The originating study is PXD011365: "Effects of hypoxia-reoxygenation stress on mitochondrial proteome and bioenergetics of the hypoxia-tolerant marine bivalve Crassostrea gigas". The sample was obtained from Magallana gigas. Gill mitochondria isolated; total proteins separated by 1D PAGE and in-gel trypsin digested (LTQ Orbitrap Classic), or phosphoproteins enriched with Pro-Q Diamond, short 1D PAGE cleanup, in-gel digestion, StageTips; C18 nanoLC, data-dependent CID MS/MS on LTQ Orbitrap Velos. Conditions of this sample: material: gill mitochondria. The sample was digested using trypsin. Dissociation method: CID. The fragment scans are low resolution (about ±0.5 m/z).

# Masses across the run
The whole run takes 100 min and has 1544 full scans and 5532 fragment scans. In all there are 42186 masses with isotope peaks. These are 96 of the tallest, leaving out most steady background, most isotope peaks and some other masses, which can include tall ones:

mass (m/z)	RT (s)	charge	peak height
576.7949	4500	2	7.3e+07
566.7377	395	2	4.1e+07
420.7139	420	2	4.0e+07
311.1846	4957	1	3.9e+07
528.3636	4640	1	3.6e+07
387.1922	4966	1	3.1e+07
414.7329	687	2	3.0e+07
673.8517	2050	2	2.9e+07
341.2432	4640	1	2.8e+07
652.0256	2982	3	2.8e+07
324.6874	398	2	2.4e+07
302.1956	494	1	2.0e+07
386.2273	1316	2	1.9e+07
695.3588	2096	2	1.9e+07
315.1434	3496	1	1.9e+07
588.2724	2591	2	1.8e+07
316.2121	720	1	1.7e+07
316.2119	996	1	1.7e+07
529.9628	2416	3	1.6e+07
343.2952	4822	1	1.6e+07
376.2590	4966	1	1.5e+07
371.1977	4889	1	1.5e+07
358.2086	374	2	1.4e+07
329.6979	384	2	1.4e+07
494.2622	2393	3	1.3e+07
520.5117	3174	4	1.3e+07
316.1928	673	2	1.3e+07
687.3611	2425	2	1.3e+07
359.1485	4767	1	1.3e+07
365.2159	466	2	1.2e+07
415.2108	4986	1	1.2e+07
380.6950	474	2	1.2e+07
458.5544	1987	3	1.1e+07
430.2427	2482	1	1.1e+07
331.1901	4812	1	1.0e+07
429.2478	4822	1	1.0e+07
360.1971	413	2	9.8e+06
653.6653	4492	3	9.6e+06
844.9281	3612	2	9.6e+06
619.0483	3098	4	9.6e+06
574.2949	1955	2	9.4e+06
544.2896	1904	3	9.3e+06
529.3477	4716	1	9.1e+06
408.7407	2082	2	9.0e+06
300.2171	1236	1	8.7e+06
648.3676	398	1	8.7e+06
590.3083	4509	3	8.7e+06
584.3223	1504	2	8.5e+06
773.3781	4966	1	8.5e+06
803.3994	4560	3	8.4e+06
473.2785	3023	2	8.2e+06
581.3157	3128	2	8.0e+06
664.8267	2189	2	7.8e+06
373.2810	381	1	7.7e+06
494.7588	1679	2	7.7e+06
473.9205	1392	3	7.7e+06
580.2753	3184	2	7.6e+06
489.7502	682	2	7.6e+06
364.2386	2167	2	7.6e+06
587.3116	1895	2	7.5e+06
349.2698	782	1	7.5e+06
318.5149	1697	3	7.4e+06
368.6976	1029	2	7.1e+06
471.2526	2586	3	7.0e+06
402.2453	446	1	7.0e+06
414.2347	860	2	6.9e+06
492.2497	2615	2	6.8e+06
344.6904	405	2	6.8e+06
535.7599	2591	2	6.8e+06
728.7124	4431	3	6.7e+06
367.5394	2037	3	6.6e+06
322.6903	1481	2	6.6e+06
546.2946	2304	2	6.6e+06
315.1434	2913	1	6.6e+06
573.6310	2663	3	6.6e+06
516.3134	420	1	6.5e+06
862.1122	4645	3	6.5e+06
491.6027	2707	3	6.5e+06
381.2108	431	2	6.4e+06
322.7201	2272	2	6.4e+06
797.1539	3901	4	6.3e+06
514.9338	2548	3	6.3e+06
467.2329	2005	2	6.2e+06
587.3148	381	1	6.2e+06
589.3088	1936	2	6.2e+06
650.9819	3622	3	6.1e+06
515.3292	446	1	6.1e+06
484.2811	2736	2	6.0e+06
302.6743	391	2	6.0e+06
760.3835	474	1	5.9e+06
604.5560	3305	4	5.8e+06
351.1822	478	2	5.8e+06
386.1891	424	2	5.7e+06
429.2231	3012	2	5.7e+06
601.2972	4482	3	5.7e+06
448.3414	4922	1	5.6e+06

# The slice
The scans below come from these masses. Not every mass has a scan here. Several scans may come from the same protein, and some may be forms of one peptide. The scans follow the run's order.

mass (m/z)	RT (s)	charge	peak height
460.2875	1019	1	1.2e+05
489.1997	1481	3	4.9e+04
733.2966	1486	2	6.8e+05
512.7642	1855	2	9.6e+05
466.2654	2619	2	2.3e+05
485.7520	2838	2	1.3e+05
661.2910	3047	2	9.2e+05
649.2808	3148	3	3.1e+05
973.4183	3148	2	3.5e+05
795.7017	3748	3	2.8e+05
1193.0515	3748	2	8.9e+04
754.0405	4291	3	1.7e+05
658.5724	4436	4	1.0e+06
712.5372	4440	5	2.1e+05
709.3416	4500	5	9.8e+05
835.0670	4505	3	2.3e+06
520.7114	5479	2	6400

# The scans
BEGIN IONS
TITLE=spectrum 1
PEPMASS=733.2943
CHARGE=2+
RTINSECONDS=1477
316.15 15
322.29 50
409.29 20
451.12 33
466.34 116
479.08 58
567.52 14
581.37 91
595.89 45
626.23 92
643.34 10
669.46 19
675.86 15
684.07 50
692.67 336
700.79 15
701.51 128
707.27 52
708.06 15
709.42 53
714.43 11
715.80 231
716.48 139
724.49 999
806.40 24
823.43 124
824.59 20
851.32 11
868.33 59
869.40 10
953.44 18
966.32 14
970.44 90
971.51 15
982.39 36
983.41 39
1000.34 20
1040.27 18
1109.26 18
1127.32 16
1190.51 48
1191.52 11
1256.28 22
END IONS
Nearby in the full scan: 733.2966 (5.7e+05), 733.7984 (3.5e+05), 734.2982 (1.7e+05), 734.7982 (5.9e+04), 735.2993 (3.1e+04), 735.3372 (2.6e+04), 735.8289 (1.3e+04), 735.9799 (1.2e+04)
Peaks accounted for: 322.29 y2 | 409.29 y3 | 466.34 y4 | 581.37 y5 | 709.42 y6 | 823.43 y7 | 970.44 y8 | 1190.51 y10 | 595.89 y10²⁺ | 643.34 b5 | 806.40 y7-NH3 | 316.15 b3-NH3 | 626.23 b5-NH3 | 868.33 b7-NH3 | 982.39 b8-H2O | 983.41 b8-NH3 | 724.49 precursor-H2O²⁺ | 824.59 y7 M+1 | 869.40 b7-NH3 M+1 | 971.51 y8 M+1 | 1191.52 y10 M+1
Candidate: QM[+15.9949]GYM[+15.9949]NQDGSFR
ID confidence: 99%
From: CD109 antigen (CGI_10023706, K1QTV1, Magallana gigas)

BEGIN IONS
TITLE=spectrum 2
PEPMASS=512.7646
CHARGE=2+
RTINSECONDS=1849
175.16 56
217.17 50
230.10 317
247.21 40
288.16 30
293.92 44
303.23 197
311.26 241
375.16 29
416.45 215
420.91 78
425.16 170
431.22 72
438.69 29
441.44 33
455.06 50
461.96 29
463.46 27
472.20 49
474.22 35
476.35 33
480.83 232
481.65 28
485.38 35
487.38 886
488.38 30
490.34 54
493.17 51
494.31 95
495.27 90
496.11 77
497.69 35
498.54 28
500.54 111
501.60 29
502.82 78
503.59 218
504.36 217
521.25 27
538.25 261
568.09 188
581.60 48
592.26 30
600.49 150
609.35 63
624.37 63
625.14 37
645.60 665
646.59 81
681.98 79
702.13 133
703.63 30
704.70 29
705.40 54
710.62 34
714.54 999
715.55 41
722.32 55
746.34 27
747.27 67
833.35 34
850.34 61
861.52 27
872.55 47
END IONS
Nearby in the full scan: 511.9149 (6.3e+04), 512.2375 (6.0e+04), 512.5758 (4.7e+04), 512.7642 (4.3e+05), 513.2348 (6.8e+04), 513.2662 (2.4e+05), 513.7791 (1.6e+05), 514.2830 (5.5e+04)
Peaks accounted for: 175.16 y1 | 303.23 y2 | 416.45 y3 | 487.38 y4 | 600.49 y5 | 714.54 y6 | 861.52 y7 | 311.26 b2 | 425.16 b3 | 538.25 b4 | 609.35 b5 | 722.32 b6 | 521.25 b4-NH3 | 592.26 b5-NH3 | 705.40 b6-NH3 | 488.38 y4 M+1 | 715.55 y6 M+1
Candidate: YM[+15.9949]NIALQR
ID confidence: 99%
From: CD109 antigen (CGI_10023706, K1QTV1, Magallana gigas)

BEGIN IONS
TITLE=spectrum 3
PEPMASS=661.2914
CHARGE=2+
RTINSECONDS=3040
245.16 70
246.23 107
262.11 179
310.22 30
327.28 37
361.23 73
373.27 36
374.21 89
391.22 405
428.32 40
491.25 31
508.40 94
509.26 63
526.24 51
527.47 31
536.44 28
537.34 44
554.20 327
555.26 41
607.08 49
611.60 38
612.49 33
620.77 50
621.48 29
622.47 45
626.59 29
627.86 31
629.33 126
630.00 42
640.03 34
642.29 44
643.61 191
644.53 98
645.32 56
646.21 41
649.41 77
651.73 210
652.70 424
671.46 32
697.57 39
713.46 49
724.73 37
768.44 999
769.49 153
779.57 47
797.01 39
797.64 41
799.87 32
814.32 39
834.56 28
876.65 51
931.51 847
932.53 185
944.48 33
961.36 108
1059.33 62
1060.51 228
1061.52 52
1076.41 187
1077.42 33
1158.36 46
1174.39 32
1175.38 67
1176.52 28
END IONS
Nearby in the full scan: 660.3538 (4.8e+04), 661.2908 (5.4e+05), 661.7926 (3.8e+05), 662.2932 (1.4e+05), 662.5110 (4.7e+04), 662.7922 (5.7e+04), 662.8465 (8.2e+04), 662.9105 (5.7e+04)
Peaks accounted for: 246.23 y2 | 361.23 y3 | 508.40 y4 | 671.46 y5 | 768.44 y6 | 931.51 y7 | 1060.51 y8 | 262.11 b2 | 391.22 b3 | 554.20 b4 | 814.32 b6 | 961.36 b7 | 1076.41 b8 | 491.25 y4-NH3 | 245.16 b2-NH3 | 373.27 b3-H2O | 374.21 b3-NH3 | 1059.33 b8-NH3 | 526.24 a4 | 652.70 precursor-H2O²⁺ | 555.26 b4 M+1 | 769.49 y6 M+1 | 932.53 y7 M+1 | 1061.52 y8 M+1 | 1077.42 b8 M+1
Candidate: M[+15.9949]NEYPYFDVK
ID confidence: 99%
From: CD109 antigen (CGI_10023706, K1QTV1, Magallana gigas)

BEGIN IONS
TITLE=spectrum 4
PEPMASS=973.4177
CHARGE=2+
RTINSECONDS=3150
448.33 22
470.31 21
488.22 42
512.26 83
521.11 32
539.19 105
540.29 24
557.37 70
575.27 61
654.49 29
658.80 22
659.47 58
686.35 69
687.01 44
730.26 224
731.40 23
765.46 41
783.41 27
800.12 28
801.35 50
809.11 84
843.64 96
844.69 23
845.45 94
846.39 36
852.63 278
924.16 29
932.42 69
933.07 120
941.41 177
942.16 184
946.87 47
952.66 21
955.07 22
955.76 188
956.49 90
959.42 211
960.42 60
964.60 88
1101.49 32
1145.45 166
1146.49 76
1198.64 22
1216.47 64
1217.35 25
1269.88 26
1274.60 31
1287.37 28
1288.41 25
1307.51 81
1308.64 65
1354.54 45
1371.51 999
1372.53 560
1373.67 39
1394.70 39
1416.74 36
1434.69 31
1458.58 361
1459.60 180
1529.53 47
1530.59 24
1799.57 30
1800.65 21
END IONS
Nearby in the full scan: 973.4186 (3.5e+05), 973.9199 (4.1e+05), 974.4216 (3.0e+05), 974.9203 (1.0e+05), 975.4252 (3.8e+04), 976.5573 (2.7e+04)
Peaks accounted for: 512.26 y4 | 730.26 y6 | 845.45 y7 | 959.42 y8 | 1145.45 y9 | 1274.60 y10 | 1371.51 y11 | 686.35 y11²⁺ | 1458.58 y12 | 1529.53 y13 | 765.46 y13²⁺ | 809.11 y14²⁺ | 852.63 y15²⁺ | 488.22 b5 | 575.27 b6 | 801.35 b8 | 1101.49 b10 | 1216.47 b11 | 1434.69 b13 | 1799.57 b16 | 941.41 y8-H2O | 1354.54 y11-NH3 | 470.31 b5-H2O | 557.37 b6-H2O | 783.41 b8-H2O | 964.60 precursor-H2O²⁺ | 731.40 y6 M+1 | 846.39 y7 M+1 | 960.42 y8 M+1 | 1146.49 y9 M+1 | 1217.35 b11 M+1 | 1372.53 y11 M+1 | 1459.60 y12 M+1 | 1530.59 y13 M+1 | 1800.65 b16 M+1
Candidate: LESSASPEWNDAFM[+15.9949]M[+15.9949]AK
ID confidence: 99%
From: CD109 antigen (CGI_10023706, K1QTV1, Magallana gigas)

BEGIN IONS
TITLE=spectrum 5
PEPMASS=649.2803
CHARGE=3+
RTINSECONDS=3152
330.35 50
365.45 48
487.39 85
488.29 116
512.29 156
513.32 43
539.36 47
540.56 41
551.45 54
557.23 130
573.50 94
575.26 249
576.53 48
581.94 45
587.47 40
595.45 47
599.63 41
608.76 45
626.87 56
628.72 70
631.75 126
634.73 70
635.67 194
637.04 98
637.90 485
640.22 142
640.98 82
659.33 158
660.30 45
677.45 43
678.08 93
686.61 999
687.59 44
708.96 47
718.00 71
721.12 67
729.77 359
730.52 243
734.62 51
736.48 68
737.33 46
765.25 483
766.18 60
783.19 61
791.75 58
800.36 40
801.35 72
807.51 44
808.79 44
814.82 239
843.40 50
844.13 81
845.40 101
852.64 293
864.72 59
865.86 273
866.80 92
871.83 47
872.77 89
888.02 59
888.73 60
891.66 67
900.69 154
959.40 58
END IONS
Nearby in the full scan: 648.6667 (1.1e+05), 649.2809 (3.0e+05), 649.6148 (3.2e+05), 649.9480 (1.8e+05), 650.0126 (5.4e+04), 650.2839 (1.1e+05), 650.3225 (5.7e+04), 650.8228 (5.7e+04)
The same neutral mass as scan 4, in a different charge state and at about the same time. The peaks in common include scan 4's b6, b8, y4, y7, y8, y11²⁺, y13²⁺ and y15²⁺.
Peaks accounted for: 512.29 y4 | 659.33 y5 | 845.40 y7 | 959.40 y8 | 573.50 y9²⁺ | 637.90 y10²⁺ | 686.61 y11²⁺ | 729.77 y12²⁺ | 765.25 y13²⁺ | 852.64 y15²⁺ | 488.29 b5 | 575.26 b6 | 801.35 b8 | 608.76 b11²⁺ | 900.69 b16²⁺ | 557.23 b6-H2O | 513.32 y4 M+1 | 660.30 y5 M+1
Candidate: LESSASPEWNDAFM[+15.9949]M[+15.9949]AK
ID confidence: 99%
From: CD109 antigen (CGI_10023706, K1QTV1, Magallana gigas)

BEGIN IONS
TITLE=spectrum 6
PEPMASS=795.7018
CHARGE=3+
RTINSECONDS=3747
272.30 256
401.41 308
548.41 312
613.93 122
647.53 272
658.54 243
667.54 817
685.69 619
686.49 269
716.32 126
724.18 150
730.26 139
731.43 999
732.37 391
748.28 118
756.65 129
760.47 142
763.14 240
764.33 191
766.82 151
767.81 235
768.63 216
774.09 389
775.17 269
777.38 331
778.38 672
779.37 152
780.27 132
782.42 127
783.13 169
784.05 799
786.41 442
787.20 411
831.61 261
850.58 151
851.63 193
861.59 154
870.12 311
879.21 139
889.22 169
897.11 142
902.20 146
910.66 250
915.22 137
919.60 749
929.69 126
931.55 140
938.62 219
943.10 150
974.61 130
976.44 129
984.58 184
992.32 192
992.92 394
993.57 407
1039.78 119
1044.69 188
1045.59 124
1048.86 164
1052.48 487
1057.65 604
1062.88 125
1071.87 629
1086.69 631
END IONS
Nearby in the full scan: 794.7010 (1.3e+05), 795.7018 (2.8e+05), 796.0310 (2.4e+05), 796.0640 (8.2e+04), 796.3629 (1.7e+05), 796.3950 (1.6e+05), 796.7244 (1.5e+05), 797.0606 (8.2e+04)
Peaks accounted for: 272.30 y2 | 401.41 y3 | 548.41 y4 | 647.53 y5 | 851.63 y7 | 938.62 y8 | 1052.48 y9 | 667.54 b12²⁺ | 767.81 b14²⁺ | 870.12 b16²⁺ | 919.60 b17²⁺ | 992.92 b18²⁺ | 1057.65 b19²⁺ | 974.61 b9-H2O | 658.54 b12-H2O²⁺ | 910.66 b17-H2O²⁺
Candidate: EPQNM[+15.9949]YGGVNNINSGFVFEPR
ID confidence: 99%
From: CD109 antigen (CGI_10023706, K1QTV1, Magallana gigas)

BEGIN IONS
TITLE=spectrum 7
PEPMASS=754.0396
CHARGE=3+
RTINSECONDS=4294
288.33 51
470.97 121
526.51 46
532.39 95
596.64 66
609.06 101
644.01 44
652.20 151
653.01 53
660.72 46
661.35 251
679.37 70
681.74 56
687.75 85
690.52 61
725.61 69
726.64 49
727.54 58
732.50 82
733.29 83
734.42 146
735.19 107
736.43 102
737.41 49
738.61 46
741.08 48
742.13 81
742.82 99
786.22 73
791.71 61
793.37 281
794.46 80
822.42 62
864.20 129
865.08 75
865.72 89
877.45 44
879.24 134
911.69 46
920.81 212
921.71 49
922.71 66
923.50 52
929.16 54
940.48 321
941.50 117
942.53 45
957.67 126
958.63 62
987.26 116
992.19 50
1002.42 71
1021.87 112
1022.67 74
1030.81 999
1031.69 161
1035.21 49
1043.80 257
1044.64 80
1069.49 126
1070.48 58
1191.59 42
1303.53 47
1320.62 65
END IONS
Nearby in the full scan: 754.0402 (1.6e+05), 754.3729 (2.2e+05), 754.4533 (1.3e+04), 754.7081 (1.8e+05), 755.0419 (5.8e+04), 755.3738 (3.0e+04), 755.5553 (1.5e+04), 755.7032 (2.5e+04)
Peaks accounted for: 288.33 y2 | 532.39 y4 | 679.37 y5 | 793.37 y6 | 940.48 y7 | 1069.49 y8 | 609.06 y9²⁺ | 1303.53 y10 | 864.20 y14²⁺ | 920.81 y15²⁺ | 1030.81 y17²⁺ | 687.75 y17³⁺ | 690.52 b6 | 957.67 b9 | 1191.59 b11 | 1320.62 b12 | 734.42 b13²⁺ | 922.71 b16²⁺ | 987.26 b17²⁺ | 1043.80 b18²⁺ | 470.97 y7²⁺ or b9-NH3²⁺ | 652.20 y10²⁺ or b12-H2O²⁺ | 661.35 y5-H2O or b12²⁺ | 794.46 y6 M+1 | 941.50 y7 M+1 | 958.63 b9 M+1 | 1070.48 y8 M+1
Candidate: SLGYLRGPISFEFNM[+15.9949]DEIR
ID confidence: 99%
From: CD109 antigen (CGI_10023706, K1QTV1, Magallana gigas)

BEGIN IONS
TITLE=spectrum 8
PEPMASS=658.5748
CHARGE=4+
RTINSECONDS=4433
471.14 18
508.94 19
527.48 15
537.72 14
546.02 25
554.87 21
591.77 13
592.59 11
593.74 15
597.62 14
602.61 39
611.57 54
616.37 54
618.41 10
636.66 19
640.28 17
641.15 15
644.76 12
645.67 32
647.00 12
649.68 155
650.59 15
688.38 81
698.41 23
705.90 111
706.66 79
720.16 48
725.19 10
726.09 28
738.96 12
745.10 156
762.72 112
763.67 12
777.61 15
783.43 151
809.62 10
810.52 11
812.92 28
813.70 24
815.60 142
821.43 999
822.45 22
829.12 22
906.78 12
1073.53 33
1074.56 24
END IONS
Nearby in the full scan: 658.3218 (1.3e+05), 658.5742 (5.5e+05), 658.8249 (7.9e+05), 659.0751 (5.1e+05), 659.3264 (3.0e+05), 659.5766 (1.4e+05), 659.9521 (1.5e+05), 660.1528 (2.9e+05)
Peaks accounted for: 649.68 y11²⁺ | 705.90 y12²⁺ | 762.72 y13²⁺ | 812.92 y14²⁺ | 688.38 y17³⁺ | 745.10 y19³⁺ | 783.43 y20³⁺ | 821.43 b8 | 554.87 b10²⁺ | 611.57 b11²⁺ | 822.45 b8 M+1
Candidate: GLNDGLNHWTIIDELNTYDSGRK
ID confidence: 99%
From: CD109 antigen (CGI_10023706, K1QTV1, Magallana gigas)

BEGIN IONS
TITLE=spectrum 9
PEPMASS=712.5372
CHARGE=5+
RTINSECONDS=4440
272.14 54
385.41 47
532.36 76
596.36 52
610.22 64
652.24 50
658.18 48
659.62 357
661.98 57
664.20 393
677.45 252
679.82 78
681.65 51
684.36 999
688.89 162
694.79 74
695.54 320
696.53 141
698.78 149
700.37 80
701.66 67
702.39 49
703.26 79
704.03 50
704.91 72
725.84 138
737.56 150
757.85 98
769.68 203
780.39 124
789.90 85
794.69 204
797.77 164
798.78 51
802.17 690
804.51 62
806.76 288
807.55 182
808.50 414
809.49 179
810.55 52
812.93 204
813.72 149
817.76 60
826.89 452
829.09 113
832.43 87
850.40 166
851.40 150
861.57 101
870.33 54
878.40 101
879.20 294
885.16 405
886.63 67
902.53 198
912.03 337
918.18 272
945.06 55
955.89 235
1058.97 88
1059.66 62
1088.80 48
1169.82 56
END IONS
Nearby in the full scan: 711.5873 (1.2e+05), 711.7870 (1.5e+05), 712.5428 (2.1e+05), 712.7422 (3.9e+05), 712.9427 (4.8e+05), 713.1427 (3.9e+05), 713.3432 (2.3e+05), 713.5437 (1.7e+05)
Peaks accounted for: 272.14 y2 | 385.41 y3 | 532.36 y4 | 695.54 y5 | 808.50 y6 | 737.56 y18³⁺ | 725.84 b18³⁺ | 885.16 b22³⁺ | 1058.97 b26³⁺ | 780.39 b19³⁺ or y19³⁺ | 696.53 y5 M+1 | 809.49 y6 M+1
Candidate: TKPEHYFSDDEIRENPSEYVNTVLYM[+15.9949]LPR
ID confidence: 90%
From: CD109 antigen (CGI_10023706, K1QTV1, Magallana gigas)

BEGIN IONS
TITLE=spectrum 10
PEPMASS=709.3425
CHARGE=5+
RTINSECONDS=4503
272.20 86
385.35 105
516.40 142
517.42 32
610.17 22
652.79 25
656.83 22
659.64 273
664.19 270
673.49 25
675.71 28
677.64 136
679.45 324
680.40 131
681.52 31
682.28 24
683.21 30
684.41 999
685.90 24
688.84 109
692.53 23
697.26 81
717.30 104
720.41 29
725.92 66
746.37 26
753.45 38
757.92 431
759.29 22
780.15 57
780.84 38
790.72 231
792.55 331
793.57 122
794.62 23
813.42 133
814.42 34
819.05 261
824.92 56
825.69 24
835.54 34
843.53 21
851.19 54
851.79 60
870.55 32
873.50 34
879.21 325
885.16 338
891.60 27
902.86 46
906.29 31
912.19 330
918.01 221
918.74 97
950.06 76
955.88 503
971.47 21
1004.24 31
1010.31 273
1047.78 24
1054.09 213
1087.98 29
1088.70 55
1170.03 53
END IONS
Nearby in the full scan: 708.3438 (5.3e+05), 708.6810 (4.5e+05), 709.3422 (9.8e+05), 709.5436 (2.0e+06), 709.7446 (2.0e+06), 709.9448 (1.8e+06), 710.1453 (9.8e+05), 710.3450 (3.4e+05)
Against scan 9, this peptide measures about 15.97 Da lighter. Recurring here: scan 9's b22³⁺, y2 and y3. Moved by the same mass: scan 9's y4 to 516.40, y5 to 679.45, y6 to 792.55.
Peaks accounted for: 272.20 y2 | 385.35 y3 | 516.40 y4 | 679.45 y5 | 792.55 y6 | 891.60 y7 | 1087.98 b18²⁺ | 885.16 b22³⁺ | 918.01 b23³⁺ | 955.88 b24³⁺ | 813.42 b20³⁺ or y20³⁺ | 517.42 y4 M+1 | 680.40 y5 M+1 | 793.57 y6 M+1
Candidate: TKPEHYFSDDEIRENPSEYVNTVLYMLPR
ID confidence: 90%
From: CD109 antigen (CGI_10023706, K1QTV1, Magallana gigas)

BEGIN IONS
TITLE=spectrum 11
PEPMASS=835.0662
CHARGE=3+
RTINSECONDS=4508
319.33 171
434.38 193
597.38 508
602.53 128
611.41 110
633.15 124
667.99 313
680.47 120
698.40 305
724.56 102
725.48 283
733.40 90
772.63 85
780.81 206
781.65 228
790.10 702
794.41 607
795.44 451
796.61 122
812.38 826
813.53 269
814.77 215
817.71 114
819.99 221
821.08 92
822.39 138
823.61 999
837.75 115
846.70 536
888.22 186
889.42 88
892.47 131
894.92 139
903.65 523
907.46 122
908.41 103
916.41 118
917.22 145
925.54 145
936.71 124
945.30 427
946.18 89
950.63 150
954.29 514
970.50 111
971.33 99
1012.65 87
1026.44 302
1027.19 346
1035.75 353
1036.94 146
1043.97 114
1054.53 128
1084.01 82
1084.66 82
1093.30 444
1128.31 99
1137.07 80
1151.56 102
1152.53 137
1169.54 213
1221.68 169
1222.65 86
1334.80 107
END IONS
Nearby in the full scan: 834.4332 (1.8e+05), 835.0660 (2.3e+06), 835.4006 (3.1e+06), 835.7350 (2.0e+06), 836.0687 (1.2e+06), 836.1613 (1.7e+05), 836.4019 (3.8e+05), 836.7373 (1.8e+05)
Peaks accounted for: 319.33 y3 | 434.38 y4 | 597.38 y5 | 698.40 y6 | 812.38 y7 | 925.54 y8 | 1054.53 y9 | 1169.54 y10 | 1221.68 b11 | 611.41 b11²⁺ | 1334.80 b12 | 667.99 b12²⁺ | 725.48 b13²⁺ | 790.10 b14²⁺ | 846.70 b15²⁺ | 903.65 b16²⁺ | 954.29 b17²⁺ | 1035.75 b18²⁺ | 1093.30 b19²⁺ | 794.41 y7-H2O | 907.46 y8-H2O | 1151.56 y10-H2O | 1152.53 y10-NH3 | 602.53 b11-H2O²⁺ | 813.53 y7 M+1 | 1222.65 b11 M+1
Candidate: GLNDGLNHWTIIDELNTYDSGR
ID confidence: 90%
From: CD109 antigen (CGI_10023706, K1QTV1, Magallana gigas)

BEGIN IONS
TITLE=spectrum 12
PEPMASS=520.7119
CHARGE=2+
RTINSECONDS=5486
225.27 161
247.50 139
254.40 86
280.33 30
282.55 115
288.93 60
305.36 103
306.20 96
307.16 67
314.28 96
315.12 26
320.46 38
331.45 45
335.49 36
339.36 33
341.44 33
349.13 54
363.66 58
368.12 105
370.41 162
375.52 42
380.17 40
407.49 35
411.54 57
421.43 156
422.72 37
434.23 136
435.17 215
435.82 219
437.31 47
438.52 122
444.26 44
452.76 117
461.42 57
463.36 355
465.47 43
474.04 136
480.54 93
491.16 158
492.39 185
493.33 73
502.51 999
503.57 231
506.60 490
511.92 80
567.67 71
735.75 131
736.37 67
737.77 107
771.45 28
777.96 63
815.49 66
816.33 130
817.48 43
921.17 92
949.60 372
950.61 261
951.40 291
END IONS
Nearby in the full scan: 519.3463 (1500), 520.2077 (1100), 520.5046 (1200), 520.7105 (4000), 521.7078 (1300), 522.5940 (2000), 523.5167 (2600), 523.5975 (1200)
Peaks accounted for: no ion series assigned
Candidate: unassigned

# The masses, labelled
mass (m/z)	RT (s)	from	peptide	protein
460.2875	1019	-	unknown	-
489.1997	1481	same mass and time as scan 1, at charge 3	QM[+15.9949]GYM[+15.9949]NQDGSFR	CD109 antigen (K1QTV1)
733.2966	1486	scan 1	QM[+15.9949]GYM[+15.9949]NQDGSFR	CD109 antigen (K1QTV1)
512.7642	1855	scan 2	YM[+15.9949]NIALQR	CD109 antigen (K1QTV1)
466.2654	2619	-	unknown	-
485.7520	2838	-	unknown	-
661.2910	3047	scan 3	M[+15.9949]NEYPYFDVK	CD109 antigen (K1QTV1)
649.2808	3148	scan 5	LESSASPEWNDAFM[+15.9949]M[+15.9949]AK	CD109 antigen (K1QTV1)
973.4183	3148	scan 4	LESSASPEWNDAFM[+15.9949]M[+15.9949]AK	CD109 antigen (K1QTV1)
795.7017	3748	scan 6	EPQNM[+15.9949]YGGVNNINSGFVFEPR	CD109 antigen (K1QTV1)
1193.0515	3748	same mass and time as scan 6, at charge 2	EPQNM[+15.9949]YGGVNNINSGFVFEPR	CD109 antigen (K1QTV1)
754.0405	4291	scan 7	SLGYLRGPISFEFNM[+15.9949]DEIR	CD109 antigen (K1QTV1)
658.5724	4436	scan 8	GLNDGLNHWTIIDELNTYDSGRK	CD109 antigen (K1QTV1)
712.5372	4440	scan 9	TKPEHYFSDDEIRENPSEYVNTVLYM[+15.9949]LPR	CD109 antigen (K1QTV1)
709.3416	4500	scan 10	TKPEHYFSDDEIRENPSEYVNTVLYMLPR	CD109 antigen (K1QTV1)
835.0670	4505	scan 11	GLNDGLNHWTIIDELNTYDSGR	CD109 antigen (K1QTV1)
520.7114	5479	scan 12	unknown	-

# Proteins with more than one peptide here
- Scans 1, 2, 3, 4, 5, 6, 7, 8, 9, 10 and 11: 9 peptides of CD109 antigen (CGI_10023706, K1QTV1, Magallana gigas). These scans cover residues 463-472, 682-702, 709-727, 1015-1037, 1448-1467, 1629-1657 and 1747-1763 of its 1997 residues.